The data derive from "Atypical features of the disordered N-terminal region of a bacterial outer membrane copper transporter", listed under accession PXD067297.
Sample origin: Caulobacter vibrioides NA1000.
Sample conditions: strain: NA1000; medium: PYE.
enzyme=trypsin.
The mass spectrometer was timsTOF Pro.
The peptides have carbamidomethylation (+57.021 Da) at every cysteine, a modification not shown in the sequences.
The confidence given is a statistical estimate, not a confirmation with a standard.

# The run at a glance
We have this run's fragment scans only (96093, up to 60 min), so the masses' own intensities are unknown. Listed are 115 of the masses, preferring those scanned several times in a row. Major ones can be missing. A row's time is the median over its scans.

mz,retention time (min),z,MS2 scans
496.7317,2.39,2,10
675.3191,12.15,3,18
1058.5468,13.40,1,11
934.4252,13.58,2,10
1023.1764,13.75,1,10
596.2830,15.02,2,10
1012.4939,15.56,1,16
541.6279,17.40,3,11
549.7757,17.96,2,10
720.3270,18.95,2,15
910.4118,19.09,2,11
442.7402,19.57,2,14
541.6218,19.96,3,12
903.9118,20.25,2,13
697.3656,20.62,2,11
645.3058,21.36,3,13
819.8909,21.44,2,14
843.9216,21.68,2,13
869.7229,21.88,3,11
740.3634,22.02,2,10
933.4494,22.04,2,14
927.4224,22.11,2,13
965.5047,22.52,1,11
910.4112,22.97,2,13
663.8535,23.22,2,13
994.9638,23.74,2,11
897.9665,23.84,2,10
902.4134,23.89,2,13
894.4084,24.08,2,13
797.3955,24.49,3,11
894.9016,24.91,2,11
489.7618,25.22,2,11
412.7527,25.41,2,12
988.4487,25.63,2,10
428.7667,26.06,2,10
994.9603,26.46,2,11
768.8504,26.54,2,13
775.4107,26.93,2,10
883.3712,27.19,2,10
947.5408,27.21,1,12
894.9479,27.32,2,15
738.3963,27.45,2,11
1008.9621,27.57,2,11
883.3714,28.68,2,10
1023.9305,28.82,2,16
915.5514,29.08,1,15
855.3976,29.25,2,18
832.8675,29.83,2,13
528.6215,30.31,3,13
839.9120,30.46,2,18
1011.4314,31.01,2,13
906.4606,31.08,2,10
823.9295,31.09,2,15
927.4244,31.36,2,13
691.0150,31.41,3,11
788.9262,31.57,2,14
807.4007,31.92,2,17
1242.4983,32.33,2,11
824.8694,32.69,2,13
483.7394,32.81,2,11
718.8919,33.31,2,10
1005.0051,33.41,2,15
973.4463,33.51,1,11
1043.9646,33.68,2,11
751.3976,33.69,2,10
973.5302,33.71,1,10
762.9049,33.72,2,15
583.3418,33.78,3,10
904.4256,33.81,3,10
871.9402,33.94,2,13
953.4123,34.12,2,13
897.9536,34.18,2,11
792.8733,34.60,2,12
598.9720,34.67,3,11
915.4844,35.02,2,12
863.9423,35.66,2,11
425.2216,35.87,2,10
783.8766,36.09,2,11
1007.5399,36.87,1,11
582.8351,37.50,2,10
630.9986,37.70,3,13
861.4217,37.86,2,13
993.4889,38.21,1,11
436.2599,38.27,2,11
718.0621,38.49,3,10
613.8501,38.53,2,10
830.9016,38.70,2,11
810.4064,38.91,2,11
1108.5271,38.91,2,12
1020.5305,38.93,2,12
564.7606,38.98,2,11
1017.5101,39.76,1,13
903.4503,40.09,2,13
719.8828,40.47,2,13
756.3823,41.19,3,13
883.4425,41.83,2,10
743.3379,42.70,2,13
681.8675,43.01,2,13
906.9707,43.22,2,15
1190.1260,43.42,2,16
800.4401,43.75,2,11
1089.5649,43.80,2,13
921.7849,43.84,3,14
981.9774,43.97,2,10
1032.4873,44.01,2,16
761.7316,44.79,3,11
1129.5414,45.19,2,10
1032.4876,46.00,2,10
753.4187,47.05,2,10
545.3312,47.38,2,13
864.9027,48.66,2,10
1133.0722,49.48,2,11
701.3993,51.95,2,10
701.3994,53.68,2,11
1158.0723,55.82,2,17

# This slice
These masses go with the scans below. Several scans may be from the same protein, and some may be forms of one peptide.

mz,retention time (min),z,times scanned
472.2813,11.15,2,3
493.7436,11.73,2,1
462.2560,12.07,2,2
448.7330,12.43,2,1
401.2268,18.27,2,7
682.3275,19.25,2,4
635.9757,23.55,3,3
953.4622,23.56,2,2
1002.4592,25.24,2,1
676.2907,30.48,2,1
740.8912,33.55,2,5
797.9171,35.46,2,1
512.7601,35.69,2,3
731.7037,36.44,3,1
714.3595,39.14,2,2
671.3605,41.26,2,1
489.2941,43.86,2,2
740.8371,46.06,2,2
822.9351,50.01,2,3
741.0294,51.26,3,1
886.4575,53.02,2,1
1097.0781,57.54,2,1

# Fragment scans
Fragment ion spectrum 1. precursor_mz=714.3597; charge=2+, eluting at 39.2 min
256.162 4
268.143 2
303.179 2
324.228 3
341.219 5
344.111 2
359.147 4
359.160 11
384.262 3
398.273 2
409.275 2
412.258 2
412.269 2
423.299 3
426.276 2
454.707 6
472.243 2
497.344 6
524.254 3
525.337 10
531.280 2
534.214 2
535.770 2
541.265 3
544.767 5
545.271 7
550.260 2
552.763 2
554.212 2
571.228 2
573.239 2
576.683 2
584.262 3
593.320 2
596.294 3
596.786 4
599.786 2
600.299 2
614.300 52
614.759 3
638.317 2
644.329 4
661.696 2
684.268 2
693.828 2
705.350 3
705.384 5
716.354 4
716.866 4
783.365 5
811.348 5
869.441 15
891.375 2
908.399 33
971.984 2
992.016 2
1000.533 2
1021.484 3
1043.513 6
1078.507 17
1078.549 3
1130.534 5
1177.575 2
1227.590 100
Interpreted peaks: {"b5": 472.243, "b6-H2O": 541.265, "y11 2+": 614.300, "b7-H2O": 638.317, "y4": 644.329, "precursor-H2O 2+": 705.350, "y7": 869.441, "y9": 1043.513, "y10": 1130.534, "y11": 1227.590}
Peptide: SLPSSSPGAPWWR, probability 0.99
From: Lysyl-tRNA synthetase (CCNA_00757, A0A0H3C7Q6)

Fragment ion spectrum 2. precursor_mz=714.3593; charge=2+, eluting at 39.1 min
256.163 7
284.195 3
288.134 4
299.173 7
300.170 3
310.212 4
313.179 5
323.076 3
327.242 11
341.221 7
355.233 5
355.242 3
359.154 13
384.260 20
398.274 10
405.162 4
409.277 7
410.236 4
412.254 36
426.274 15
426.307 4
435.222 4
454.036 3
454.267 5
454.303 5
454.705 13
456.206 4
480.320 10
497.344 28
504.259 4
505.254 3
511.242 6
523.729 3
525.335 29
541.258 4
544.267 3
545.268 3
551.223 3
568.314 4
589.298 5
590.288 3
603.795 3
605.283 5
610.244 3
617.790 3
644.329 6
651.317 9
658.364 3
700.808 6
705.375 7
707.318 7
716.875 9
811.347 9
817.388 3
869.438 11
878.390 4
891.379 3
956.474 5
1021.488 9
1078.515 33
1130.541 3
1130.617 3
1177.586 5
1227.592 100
The same precursor as scan 1 and at about the same time. Shared peaks include that scan's y4, y7, y10 and y11.
Interpreted peaks: {"internal-PSSS": 359.154, "y7 2+": 435.222, "internal-PSSSP": 456.206, "b6-H2O": 541.258, "y11-H2O 2+": 605.283, "y4": 644.329, "y7": 869.438, "y8": 956.474, "y10": 1130.541, "y11": 1227.592}
Peptide: SLPSSSPGAPWWR, probability 0.90
From: Lysyl-tRNA synthetase (CCNA_00757, A0A0H3C7Q6)

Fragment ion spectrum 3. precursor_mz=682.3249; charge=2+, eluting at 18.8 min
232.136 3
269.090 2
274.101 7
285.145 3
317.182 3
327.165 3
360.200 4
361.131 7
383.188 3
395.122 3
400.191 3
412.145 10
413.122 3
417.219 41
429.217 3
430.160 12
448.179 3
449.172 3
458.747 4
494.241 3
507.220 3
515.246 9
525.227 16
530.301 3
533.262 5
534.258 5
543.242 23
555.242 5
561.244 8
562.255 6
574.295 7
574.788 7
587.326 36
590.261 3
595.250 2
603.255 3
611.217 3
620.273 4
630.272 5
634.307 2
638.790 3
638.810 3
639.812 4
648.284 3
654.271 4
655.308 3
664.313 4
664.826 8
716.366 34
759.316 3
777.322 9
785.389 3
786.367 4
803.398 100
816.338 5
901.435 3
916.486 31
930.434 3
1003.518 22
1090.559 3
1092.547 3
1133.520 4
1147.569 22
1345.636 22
Interpreted peaks: {"y2": 232.136, "b3": 274.101, "y3": 360.200, "b4": 361.131, "y4-NH3": 400.191, "y4": 417.219, "b5-H2O": 430.160, "y9 2+": 458.747, "y5": 530.301, "b6-H2O": 543.242, "b6": 561.244, "y12 2+": 574.295, "y6": 587.326, "b7-H2O": 630.272, "y13 2+": 638.810, "b7": 648.284, "y7": 716.366, "b8-H2O": 759.316, "b8": 777.322, "y8-H2O": 785.389, "y8-NH3": 786.367, "y8": 803.398, "b9-H2O": 816.338, "y9": 916.486, "y10": 1003.518, "y11": 1090.559, "y12": 1147.569}
Peptide: SEGSSISEGIGQGR, probability 0.99
From: Cysteine synthase (CCNA_01493, A0A0H3C9I7)

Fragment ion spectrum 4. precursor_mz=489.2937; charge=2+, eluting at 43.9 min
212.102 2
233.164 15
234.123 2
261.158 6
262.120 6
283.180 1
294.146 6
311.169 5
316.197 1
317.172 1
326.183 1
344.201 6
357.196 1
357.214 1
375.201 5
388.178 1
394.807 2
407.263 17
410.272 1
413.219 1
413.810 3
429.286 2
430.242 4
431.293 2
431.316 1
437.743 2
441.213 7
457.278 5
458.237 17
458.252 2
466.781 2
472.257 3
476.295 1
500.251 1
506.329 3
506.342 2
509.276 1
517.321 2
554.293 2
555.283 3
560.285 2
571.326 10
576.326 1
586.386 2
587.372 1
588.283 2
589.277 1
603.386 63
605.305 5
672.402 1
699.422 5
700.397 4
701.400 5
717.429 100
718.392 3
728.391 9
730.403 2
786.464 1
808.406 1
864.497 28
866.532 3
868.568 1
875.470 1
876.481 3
Interpreted peaks: {"internal-NP": 212.102, "a2": 233.164, "internal-FN-CO": 234.123, "b2": 261.158, "internal-FN": 262.120, "internal-NPV": 311.169, "b3-H2O": 357.196, "b3": 375.201, "y3": 407.263, "internal-PVFL": 457.278, "internal-FNPV": 458.237, "b4": 472.257, "y4": 506.329, "b5-NH3": 554.293, "b5": 571.326, "y5": 603.386, "y6-NH3": 700.397, "y6": 717.429, "b6": 718.392, "y7": 864.497}
Peptide: LFNPVFLK, probability 0.99
From: Cysteine synthase (CCNA_01493, A0A0H3C9I7)

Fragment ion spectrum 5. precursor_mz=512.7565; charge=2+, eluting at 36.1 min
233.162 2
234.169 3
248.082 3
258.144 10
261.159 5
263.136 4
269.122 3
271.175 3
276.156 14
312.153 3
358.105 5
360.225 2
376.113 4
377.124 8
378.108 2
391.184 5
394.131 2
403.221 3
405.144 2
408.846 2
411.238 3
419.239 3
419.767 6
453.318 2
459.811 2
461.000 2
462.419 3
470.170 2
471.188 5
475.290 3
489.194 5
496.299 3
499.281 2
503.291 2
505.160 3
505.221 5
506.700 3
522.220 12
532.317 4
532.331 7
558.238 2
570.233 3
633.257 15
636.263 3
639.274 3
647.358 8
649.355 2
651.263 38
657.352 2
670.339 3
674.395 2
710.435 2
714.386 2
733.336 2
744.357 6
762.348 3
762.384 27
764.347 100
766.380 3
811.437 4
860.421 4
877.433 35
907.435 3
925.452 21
Interpreted peaks: {"a2": 233.162, "y2-H2O": 258.144, "b2": 261.159, "y2": 276.156, "y3": 391.184, "a4": 475.290, "b4": 503.291, "internal-EMDE": 505.160, "y4": 522.220, "y5-H2O": 633.257, "y5": 651.263, "y6": 764.347, "y7-NH3": 860.421, "y7": 877.433}
Peptide: FLIEMDEK, probability 0.99
From: Lysyl-tRNA synthetase (CCNA_00757, A0A0H3C7Q6)

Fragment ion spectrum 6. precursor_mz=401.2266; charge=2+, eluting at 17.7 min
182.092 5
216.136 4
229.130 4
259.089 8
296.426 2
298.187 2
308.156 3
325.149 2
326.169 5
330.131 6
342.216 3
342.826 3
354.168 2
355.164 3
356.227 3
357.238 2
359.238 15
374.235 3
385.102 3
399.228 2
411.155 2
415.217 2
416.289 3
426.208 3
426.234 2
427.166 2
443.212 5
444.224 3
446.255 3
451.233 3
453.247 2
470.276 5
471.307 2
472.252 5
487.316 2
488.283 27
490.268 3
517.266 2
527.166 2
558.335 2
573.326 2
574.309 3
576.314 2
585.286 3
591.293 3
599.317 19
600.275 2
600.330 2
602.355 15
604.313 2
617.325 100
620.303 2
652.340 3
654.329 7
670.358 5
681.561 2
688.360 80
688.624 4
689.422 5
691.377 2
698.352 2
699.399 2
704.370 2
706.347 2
Interpreted peaks: {"y2-NH3": 229.130, "internal-AEE": 330.131, "y3-NH3": 342.216, "y3": 359.238, "a4": 415.217, "b4": 443.212, "y4-H2O": 470.276, "y4": 488.283, "y5-H2O": 599.317, "y5": 617.325, "y6-H2O": 670.358, "y6": 688.360}
Peptide: LAEELAR, probability 0.95
From: Cysteine synthase (CCNA_01493, A0A0H3C9I7)

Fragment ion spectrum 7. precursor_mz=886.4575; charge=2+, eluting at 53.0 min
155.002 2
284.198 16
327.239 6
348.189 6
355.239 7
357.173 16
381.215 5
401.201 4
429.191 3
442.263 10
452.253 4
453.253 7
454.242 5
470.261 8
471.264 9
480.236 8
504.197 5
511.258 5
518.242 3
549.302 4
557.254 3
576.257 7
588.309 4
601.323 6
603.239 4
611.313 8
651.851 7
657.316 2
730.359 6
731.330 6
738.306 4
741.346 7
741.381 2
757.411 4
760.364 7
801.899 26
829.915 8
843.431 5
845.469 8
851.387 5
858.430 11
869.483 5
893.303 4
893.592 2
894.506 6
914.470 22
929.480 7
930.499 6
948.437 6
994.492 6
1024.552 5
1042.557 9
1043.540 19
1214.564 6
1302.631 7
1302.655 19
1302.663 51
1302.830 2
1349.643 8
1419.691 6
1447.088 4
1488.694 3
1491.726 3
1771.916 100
Interpreted peaks: {"b3": 284.198, "a4": 327.239, "b4": 355.239, "a5": 442.263, "b5-H2O": 452.253, "b5": 470.261, "b6-H2O": 549.302, "y5": 730.359, "y15 2+": 829.915, "y6": 843.431, "b9": 858.430, "y7": 914.470, "b10": 929.480, "b11-H2O": 1024.552, "b11": 1042.557, "y11": 1302.655, "y13": 1488.694, "precursor": 1771.916}
Peptide: IGLADPYGAALYAWYK, probability 0.90
From: Cysteine synthase (CCNA_01493, A0A0H3C9I7)

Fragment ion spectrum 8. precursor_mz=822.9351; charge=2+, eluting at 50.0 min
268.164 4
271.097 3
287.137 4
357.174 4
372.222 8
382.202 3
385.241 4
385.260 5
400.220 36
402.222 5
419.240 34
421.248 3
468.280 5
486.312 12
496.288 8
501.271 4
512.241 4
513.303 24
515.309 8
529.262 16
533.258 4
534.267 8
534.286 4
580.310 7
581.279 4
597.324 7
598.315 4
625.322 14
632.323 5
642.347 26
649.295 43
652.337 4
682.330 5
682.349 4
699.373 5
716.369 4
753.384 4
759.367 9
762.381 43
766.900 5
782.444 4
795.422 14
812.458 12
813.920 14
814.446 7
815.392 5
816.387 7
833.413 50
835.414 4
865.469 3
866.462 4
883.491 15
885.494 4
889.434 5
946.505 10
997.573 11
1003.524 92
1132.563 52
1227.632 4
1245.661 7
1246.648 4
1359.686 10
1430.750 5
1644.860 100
Interpreted peaks: {"b3-H2O": 268.164, "internal-TAN": 287.137, "a4": 372.222, "b4-H2O": 382.202, "b4": 400.220, "y3": 419.240, "b5": 513.303, "y4": 534.267, "b6-NH3": 625.322, "b6": 642.347, "y5": 649.295, "b7-NH3": 682.349, "b7": 699.373, "y6": 762.381, "b8-NH3": 795.422, "b8": 812.458, "precursor-H2O 2+": 813.920, "y7-H2O": 815.392, "y7-NH3": 816.387, "y7": 833.413, "b9-H2O": 865.469, "b9-NH3": 866.462, "b9": 883.491, "y8": 946.505, "y9": 1003.524, "y10": 1132.563, "y11-H2O": 1227.632, "y11": 1245.661, "y12": 1359.686, "y13": 1430.750, "precursor": 1644.860}
Peptide: ITANLEGLAIDDPFR, probability 0.99
From: Cysteine synthase (CCNA_01493, A0A0H3C9I7)

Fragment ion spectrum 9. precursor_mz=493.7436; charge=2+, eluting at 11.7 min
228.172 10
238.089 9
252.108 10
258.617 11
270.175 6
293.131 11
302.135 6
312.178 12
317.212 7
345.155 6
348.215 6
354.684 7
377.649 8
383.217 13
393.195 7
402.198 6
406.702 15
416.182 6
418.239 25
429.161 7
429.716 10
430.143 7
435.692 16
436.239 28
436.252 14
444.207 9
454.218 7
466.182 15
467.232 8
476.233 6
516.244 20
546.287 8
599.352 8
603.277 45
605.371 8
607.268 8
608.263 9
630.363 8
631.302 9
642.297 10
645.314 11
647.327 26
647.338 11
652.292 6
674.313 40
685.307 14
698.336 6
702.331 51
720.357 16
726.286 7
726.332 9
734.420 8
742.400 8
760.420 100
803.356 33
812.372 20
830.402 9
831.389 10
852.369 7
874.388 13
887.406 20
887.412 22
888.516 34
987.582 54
Interpreted peaks: {"y2": 312.178, "y3": 383.217, "y8-NH3 2+": 435.692, "y8 2+": 444.207, "y5": 645.314, "y6-NH3": 685.307, "y6": 702.331, "b8": 812.372, "y7": 830.402, "y8": 887.412}
Peptide: VGQGFDAHR, probability 0.99
From: Bifunctional enzyme IspD/IspF (ispDF, B8GW85)
Likely co-fragmented peptide: VKLTEAQAK (2+), giving b2 228.172, y5 546.287, y6 647.338, y7 760.420, y8 888.516

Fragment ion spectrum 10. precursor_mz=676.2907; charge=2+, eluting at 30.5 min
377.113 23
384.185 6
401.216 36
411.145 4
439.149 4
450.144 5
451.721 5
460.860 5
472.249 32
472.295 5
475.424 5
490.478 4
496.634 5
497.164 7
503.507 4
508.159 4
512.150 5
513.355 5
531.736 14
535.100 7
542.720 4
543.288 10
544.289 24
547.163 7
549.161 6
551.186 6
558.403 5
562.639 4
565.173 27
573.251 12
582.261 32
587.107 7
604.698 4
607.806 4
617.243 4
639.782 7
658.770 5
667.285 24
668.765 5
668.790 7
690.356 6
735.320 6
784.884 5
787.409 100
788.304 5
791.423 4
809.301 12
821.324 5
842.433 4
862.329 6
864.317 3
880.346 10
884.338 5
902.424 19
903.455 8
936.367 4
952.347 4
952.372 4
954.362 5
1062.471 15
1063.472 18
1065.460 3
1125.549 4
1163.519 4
Interpreted peaks: {"internal-TCD": 377.113, "y3-NH3": 384.185, "y3": 401.216, "b4": 450.144, "y8 2+": 451.721, "y4": 472.249, "y9 2+": 531.736, "y5": 543.288, "b5-H2O": 547.163, "b5": 565.173, "y10-H2O 2+": 573.251, "y10 2+": 582.261, "precursor-H2O 2+": 667.285, "y6": 690.356, "y7": 787.409, "b7": 809.301, "b8-H2O": 862.329, "b8": 880.346, "y8": 902.424, "y9": 1062.471, "y9 13C": 1063.472, "y10": 1163.519}
Peptide: GMTCDPFAAPER, probability 0.99
From: Lysyl-tRNA synthetase (CCNA_00757, A0A0H3C7Q6)

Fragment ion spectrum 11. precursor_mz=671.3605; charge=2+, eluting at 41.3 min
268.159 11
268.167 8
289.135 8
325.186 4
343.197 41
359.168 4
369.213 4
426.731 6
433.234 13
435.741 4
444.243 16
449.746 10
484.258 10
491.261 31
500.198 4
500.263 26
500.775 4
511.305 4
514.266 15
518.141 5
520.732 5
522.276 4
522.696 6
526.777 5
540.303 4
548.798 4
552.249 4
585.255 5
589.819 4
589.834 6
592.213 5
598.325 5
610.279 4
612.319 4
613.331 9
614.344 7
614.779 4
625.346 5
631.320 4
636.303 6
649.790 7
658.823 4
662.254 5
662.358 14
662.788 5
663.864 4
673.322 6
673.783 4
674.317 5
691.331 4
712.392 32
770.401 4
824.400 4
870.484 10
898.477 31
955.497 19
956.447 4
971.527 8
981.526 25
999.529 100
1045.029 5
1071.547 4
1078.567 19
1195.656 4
Interpreted peaks: {"internal-PVA": 268.167, "y4-H2O": 325.186, "y4": 343.197, "internal-TPVA": 369.213, "y5": 444.243, "b7 2+": 449.746, "internal-VWTP": 484.258, "b8-H2O 2+": 491.261, "b8 2+": 500.263, "b4": 514.266, "b9 2+": 548.798, "b10-NH3 2+": 589.819, "b10 2+": 598.325, "y6-H2O": 612.319, "b5": 613.331, "precursor-H2O 2+": 662.358, "b6": 712.392, "a7": 870.484, "b7": 898.477, "a8": 971.527, "b8-H2O": 981.526, "b8": 999.529, "b9-H2O": 1078.567, "b10": 1195.656}
Peptide: RIEDVVWTPVAG, probability 0.99
From: Lysyl-tRNA synthetase (CCNA_00757, A0A0H3C7Q6)

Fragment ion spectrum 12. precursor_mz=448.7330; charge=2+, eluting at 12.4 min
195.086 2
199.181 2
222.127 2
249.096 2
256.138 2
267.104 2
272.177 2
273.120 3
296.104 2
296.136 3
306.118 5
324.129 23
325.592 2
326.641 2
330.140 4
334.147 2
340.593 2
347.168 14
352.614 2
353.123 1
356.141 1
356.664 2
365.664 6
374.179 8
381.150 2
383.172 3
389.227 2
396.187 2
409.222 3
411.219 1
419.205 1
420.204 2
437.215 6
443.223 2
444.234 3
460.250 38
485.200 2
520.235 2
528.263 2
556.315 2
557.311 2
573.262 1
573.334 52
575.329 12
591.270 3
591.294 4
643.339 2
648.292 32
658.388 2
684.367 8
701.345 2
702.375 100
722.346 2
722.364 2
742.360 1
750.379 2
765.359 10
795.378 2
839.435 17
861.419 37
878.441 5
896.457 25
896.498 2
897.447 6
Interpreted peaks: {"b2": 195.086, "y2-NH3": 273.120, "a3": 296.136, "b3-H2O": 306.118, "b3": 324.129, "y3-NH3": 330.140, "y3": 347.168, "a4": 409.222, "y7-H2O 2+": 411.219, "b4-H2O": 419.205, "b4": 437.215, "y4-NH3": 443.223, "y4": 460.250, "y5-NH3": 556.315, "y5": 573.334, "y6-H2O": 684.367, "y6": 702.375, "b7": 722.346, "y7": 839.435, "precursor": 896.457}
Peptide: GHEIIGDR, probability 0.99
From: beta-N-acetylhexosaminidase (CCNA_02085, A0A0H3C9G9)

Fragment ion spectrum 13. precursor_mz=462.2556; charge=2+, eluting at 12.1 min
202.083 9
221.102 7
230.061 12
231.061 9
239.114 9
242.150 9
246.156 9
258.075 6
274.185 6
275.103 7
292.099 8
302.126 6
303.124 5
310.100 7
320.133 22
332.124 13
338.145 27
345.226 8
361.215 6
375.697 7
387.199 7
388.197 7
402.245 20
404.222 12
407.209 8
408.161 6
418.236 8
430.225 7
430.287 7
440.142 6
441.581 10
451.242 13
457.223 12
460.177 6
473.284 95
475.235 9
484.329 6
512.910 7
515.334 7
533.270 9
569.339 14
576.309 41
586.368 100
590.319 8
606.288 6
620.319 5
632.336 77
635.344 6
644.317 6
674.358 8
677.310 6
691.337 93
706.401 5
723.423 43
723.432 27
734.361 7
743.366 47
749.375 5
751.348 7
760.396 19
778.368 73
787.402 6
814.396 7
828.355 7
Interpreted peaks: {"internal-LAG": 242.150, "y2": 246.156, "b3-H2O": 320.133, "b3": 338.145, "y3": 345.226, "y4": 402.245, "y5": 473.284, "y6-NH3": 569.339, "y6": 586.368, "y7-NH3": 706.401, "y7": 723.423}
Peptide: AEHLAGVAR, probability 0.99
From: Bifunctional enzyme IspD/IspF (ispDF, B8GW85)

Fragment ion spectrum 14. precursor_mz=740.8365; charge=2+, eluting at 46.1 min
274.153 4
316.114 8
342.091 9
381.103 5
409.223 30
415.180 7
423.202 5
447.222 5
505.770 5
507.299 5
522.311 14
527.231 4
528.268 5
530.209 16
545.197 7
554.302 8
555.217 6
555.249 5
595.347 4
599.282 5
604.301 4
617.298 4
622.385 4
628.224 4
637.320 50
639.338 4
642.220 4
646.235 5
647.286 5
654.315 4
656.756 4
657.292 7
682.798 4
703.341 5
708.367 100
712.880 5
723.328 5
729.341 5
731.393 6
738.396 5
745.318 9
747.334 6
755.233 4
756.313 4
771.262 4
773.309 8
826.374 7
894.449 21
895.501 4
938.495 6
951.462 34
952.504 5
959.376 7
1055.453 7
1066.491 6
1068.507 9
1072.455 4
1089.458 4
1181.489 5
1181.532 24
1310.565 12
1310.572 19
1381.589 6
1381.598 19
Interpreted peaks: {"internal-AED": 316.114, "y3": 409.223, "b4": 415.180, "internal-ADIF": 447.222, "y4": 522.311, "b5": 530.209, "y5": 637.320, "y12-NH3 2+": 682.798, "y6": 708.367, "a7": 745.318, "b7": 773.309, "y7": 894.449, "y8": 951.462, "b9": 959.376, "y9": 1066.491, "b10": 1072.455, "y10": 1181.532, "y11": 1310.565, "y12": 1381.598}
Peptide: VAEDDGWADIFSR, probability 0.99
From: Lysyl-tRNA synthetase (CCNA_00757, A0A0H3C7Q6)

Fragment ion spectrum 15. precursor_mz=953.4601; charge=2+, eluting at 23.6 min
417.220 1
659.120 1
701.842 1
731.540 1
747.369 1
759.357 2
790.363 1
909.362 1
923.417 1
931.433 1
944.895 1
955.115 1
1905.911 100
Interpreted peaks: {"y4": 417.220, "b7": 759.357, "precursor": 1905.911}
Peptide: DGELKSEGSSISEGIGQGR, probability 0.60; none of these, probability 0.40
From: Cysteine synthase (CCNA_01493, A0A0H3C9I7), if the peptide is right

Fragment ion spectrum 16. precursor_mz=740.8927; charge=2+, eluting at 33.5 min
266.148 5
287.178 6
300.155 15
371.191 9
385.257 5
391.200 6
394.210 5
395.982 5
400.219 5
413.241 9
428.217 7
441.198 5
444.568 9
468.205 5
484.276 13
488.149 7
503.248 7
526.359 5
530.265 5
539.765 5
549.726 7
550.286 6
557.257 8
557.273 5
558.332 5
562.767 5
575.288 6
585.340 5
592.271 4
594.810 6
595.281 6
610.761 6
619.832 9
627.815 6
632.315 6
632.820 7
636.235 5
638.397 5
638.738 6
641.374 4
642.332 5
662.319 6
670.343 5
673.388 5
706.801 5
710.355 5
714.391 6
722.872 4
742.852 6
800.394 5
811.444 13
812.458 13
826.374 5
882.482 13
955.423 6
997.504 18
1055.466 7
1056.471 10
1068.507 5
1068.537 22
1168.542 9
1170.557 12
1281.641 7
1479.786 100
Interpreted peaks: {"b3": 300.155, "internal-EGLA": 371.191, "y3": 385.257, "b4": 413.241, "b5": 484.276, "y13 2+": 619.832, "b7": 670.343, "y8": 811.444, "y9": 882.482, "y10": 997.504, "y11": 1068.537}
Peptide: IEGLADAAGPSNPLR, probability 0.99
From: Cytochrome bd-type quinol oxidase, subunit 2 cydB (cydB, A0A0H3C6L1)

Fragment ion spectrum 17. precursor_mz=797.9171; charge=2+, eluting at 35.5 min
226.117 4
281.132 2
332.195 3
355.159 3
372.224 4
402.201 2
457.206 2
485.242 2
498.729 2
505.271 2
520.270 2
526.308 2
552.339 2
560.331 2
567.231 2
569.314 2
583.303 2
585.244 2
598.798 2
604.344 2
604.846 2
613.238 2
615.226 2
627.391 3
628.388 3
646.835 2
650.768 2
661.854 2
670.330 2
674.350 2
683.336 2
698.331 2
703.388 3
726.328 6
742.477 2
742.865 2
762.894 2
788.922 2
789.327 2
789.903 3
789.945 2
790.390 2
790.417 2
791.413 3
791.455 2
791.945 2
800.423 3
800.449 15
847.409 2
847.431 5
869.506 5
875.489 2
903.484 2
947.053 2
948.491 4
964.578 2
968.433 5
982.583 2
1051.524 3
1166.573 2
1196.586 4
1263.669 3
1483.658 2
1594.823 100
Interpreted peaks: {"y3": 332.195, "y10 2+": 560.331, "a6": 585.244, "b6": 613.238, "y6": 627.391, "a7": 698.331, "b7": 726.328, "precursor-H2O 2+": 788.922, "y8": 869.506, "y9-H2O": 964.578, "b9": 968.433, "y9": 982.583, "precursor": 1594.823}
Peptide: AMADSHLELPVVNAK, probability 0.90
From: beta-N-acetylhexosaminidase (CCNA_02085, A0A0H3C9G9)

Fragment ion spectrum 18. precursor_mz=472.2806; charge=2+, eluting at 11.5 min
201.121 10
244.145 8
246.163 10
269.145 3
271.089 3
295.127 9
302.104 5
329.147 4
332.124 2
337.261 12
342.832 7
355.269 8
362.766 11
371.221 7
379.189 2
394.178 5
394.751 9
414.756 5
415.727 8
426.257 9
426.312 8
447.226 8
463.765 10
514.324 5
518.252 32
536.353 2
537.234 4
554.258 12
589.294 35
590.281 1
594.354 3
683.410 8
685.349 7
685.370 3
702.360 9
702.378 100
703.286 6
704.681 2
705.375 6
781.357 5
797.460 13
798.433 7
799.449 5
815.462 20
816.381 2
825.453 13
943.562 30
Interpreted peaks: {"internal-AAGE": 329.147, "b3-H2O": 337.261, "b3": 355.269, "b4": 426.312, "y4": 447.226, "precursor-NH3 2+": 463.765, "y5": 518.252, "b6-H2O": 536.353, "y6": 589.294, "b7": 683.410, "y7-NH3": 685.349, "y7": 702.378, "b8": 797.460, "y8-NH3": 798.433, "y8": 815.462, "precursor": 943.562}
Peptide: KLLAAGENK, probability 0.99
From: Lysyl-tRNA synthetase (CCNA_00757, A0A0H3C7Q6)

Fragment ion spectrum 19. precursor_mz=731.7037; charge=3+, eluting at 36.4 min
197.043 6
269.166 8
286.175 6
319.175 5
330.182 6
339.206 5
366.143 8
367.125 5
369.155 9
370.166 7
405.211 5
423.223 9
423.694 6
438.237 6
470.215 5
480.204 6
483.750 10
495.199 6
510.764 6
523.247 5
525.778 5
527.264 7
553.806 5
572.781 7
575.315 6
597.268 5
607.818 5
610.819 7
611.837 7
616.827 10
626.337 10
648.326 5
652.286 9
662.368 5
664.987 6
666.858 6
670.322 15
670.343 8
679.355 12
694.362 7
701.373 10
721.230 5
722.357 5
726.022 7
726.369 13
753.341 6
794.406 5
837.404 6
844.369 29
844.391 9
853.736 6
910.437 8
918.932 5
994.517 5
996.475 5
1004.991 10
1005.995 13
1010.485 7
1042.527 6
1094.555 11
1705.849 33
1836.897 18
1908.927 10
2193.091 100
Interpreted peaks: {"b3": 286.175, "y3": 319.175, "b4-H2O": 339.206, "y6 2+": 366.143, "b11 2+": 525.778, "b6-H2O": 527.264, "b12 2+": 575.315, "b13-H2O 2+": 616.827, "y12-H2O 2+": 670.343, "y12 2+": 679.355, "precursor-NH3 3+": 726.022, "y7": 844.369, "y17-NH3 2+": 910.437, "y17 2+": 918.932, "y19-NH3 2+": 996.475, "y19 2+": 1004.991, "y16": 1705.849, "y17": 1836.897, "precursor": 2193.091}
Peptide: LATAMGPGHTIVTVLCDHGSR, probability 0.99
From: Cysteine synthase (CCNA_01493, A0A0H3C9I7)

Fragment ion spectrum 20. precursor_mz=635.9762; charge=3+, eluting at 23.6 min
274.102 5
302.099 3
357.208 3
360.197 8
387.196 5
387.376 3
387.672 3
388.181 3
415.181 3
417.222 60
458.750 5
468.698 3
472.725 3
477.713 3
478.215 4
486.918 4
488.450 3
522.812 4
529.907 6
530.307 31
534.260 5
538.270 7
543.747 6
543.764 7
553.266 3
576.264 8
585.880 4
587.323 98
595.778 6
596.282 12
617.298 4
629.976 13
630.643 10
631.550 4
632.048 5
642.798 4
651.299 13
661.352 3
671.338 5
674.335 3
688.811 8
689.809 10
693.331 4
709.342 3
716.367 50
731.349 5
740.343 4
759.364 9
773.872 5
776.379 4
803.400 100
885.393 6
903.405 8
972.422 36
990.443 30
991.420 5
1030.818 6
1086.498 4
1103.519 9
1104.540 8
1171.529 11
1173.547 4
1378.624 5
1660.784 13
Relative to scan 3, this peptide measures about 542.27 Da heavier. Recurring here: that scan's y3, y4, y5, y6, y7, y8 and y9 2+. Moved by the same mass: scan 3's b4 to 903.405 (b9 here), b6 to 1103.519 (b11 here).
Interpreted peaks: {"a3": 274.102, "b3": 302.099, "y3": 360.197, "b4": 415.181, "y4": 417.222, "y9 2+": 458.750, "y5": 530.307, "b11-NH3 2+": 543.747, "y6": 587.323, "b12 2+": 595.778, "precursor-H2O 3+": 629.976, "b13-H2O 2+": 651.299, "b14 2+": 688.811, "y7": 716.367, "b7": 759.364, "b16 2+": 773.872, "y8": 803.400, "b9-H2O": 885.393, "b9": 903.405, "b10-H2O": 972.422, "b10": 990.443, "b11-NH3": 1086.498, "b11": 1103.519, "b12-NH3": 1173.547}
Peptide: DGELKSEGSSISEGIGQGR, probability 0.99
From: Cysteine synthase (CCNA_01493, A0A0H3C9I7)

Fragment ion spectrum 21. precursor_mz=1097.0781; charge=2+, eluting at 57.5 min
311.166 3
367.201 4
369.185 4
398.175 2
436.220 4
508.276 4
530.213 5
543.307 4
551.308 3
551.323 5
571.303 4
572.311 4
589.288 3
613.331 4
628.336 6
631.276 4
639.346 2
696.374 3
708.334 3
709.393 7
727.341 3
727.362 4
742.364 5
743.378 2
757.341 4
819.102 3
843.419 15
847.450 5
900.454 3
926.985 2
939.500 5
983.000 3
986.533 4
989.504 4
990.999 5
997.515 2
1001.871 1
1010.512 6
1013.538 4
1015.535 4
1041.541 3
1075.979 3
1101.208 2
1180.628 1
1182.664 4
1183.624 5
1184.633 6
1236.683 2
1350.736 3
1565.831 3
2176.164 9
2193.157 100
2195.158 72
Interpreted peaks: {"y3": 367.201, "y5": 551.323, "b6": 571.303, "b7": 628.336, "y7": 709.393, "b8": 742.364, "b9": 843.419, "y18 2+": 847.450, "b10": 900.454, "y9": 939.500, "y21 2+": 990.999, "b11": 1013.538, "y12": 1180.628, "b13": 1183.624, "b13 13C": 1184.633, "b14-H2O": 1236.683, "y14": 1350.736, "y16": 1565.831, "precursor": 2193.157}
Peptide: IVEGTAGNTGIGLAMVASALGYK, probability 0.99
From: Cysteine synthase (CCNA_01493, A0A0H3C9I7)

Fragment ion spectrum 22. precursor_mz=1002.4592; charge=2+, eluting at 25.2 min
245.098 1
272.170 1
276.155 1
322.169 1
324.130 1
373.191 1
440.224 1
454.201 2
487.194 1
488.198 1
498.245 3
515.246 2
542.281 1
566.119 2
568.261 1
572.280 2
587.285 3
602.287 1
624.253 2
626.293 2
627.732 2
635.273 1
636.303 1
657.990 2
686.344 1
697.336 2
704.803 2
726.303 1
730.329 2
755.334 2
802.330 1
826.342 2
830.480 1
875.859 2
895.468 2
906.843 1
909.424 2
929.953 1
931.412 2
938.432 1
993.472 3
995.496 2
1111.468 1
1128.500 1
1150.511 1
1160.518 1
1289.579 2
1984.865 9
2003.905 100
Interpreted peaks: {"b3": 324.130, "b4": 487.194, "b5": 624.253, "b7": 826.342, "y16 2+": 909.424, "precursor": 2003.905}
Peptide: DAHYHTTGPEIFDQTSGK, probability 0.90
From: Cysteine synthase (CCNA_01493, A0A0H3C9I7)

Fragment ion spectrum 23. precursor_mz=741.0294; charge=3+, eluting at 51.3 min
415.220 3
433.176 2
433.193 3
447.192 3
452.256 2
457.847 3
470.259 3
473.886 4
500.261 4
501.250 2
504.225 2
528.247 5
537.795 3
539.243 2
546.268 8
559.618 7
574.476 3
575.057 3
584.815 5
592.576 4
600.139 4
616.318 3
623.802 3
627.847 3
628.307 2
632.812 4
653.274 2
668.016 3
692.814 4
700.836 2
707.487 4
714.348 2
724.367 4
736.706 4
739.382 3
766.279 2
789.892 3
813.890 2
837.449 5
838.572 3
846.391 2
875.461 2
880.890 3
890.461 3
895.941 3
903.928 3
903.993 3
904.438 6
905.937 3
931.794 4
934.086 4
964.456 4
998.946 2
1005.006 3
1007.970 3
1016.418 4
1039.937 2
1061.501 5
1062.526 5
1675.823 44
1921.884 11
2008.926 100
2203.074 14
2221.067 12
Interpreted peaks: {"b4": 415.220, "internal-LSDM": 447.192, "b5-H2O": 528.247, "b5": 546.268, "b13 2+": 692.814, "y13 2+": 724.367, "y14 2+": 789.892, "y7": 837.449, "y16 2+": 903.928, "y16 2+ 13C": 904.438, "y19 2+": 1061.501, "y15": 1675.823, "y17": 1921.884, "y18": 2008.926, "precursor": 2221.067}
Peptide: VLSDMPMAMTAHVVYTAIDR, probability 0.90
From: beta-N-acetylhexosaminidase (CCNA_02085, A0A0H3C9G9)

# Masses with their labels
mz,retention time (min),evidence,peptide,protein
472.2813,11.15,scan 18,KLLAAGENK,Lysyl-tRNA synthetase (A0A0H3C7Q6)
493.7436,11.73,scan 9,VGQGFDAHR,ispDF
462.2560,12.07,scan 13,AEHLAGVAR,ispDF
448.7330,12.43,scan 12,GHEIIGDR,beta-N-acetylhexosaminidase (A0A0H3C9G9)
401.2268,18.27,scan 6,LAEELAR,Cysteine synthase (A0A0H3C9I7)
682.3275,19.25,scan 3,SEGSSISEGIGQGR,Cysteine synthase (A0A0H3C9I7)
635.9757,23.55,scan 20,DGELKSEGSSISEGIGQGR,Cysteine synthase (A0A0H3C9I7)
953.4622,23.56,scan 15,DGELKSEGSSISEGIGQGR (uncertain),"Cysteine synthase (A0A0H3C9I7), if the peptide is right"
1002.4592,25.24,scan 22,DAHYHTTGPEIFDQTSGK,Cysteine synthase (A0A0H3C9I7)
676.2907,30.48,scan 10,GMTCDPFAAPER,Lysyl-tRNA synthetase (A0A0H3C7Q6)
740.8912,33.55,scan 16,IEGLADAAGPSNPLR,cydB
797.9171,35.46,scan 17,AMADSHLELPVVNAK,beta-N-acetylhexosaminidase (A0A0H3C9G9)
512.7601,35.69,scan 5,FLIEMDEK,Lysyl-tRNA synthetase (A0A0H3C7Q6)
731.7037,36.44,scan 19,LATAMGPGHTIVTVLCDHGSR,Cysteine synthase (A0A0H3C9I7)
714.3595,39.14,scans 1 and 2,SLPSSSPGAPWWR,Lysyl-tRNA synthetase (A0A0H3C7Q6)
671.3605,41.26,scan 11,RIEDVVWTPVAG,Lysyl-tRNA synthetase (A0A0H3C7Q6)
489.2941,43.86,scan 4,LFNPVFLK,Cysteine synthase (A0A0H3C9I7)
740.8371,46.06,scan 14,VAEDDGWADIFSR,Lysyl-tRNA synthetase (A0A0H3C7Q6)
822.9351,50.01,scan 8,ITANLEGLAIDDPFR,Cysteine synthase (A0A0H3C9I7)
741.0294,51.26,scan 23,VLSDMPMAMTAHVVYTAIDR,beta-N-acetylhexosaminidase (A0A0H3C9G9)
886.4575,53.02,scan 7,IGLADPYGAALYAWYK,Cysteine synthase (A0A0H3C9I7)
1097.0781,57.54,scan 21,IVEGTAGNTGIGLAMVASALGYK,Cysteine synthase (A0A0H3C9I7)

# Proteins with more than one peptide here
- Scans 1, 2, 5, 10, 11, 14 and 18: 6 peptides of Lysyl-tRNA synthetase (CCNA_00757, A0A0H3C7Q6). These scans cover residues 2-14, 91-99, 159-170, 211-223, 291-298 and 341-352 of its 352 residues.
- Scans 3, 4, 6, 7, 8, 19, 20, 21 and 22: 9 peptides of Cysteine synthase (CCNA_01493, A0A0H3C9I7). These scans cover residues 67-89, 134-140, 159-176, 206-255, 290-310 and 315-322 of its 332 residues. Scan 15 may belong here too.
- Scans 9 and 13: 2 peptides of Bifunctional enzyme IspD/IspF (ispDF, B8GW85). These scans cover residues 215-223 and 227-235 of its 382 residues.
- Scans 12, 17 and 23: 3 peptides of beta-N-acetylhexosaminidase (CCNA_02085, A0A0H3C9G9). These scans cover residues 139-146, 184-198 and 212-231 of its 345 residues.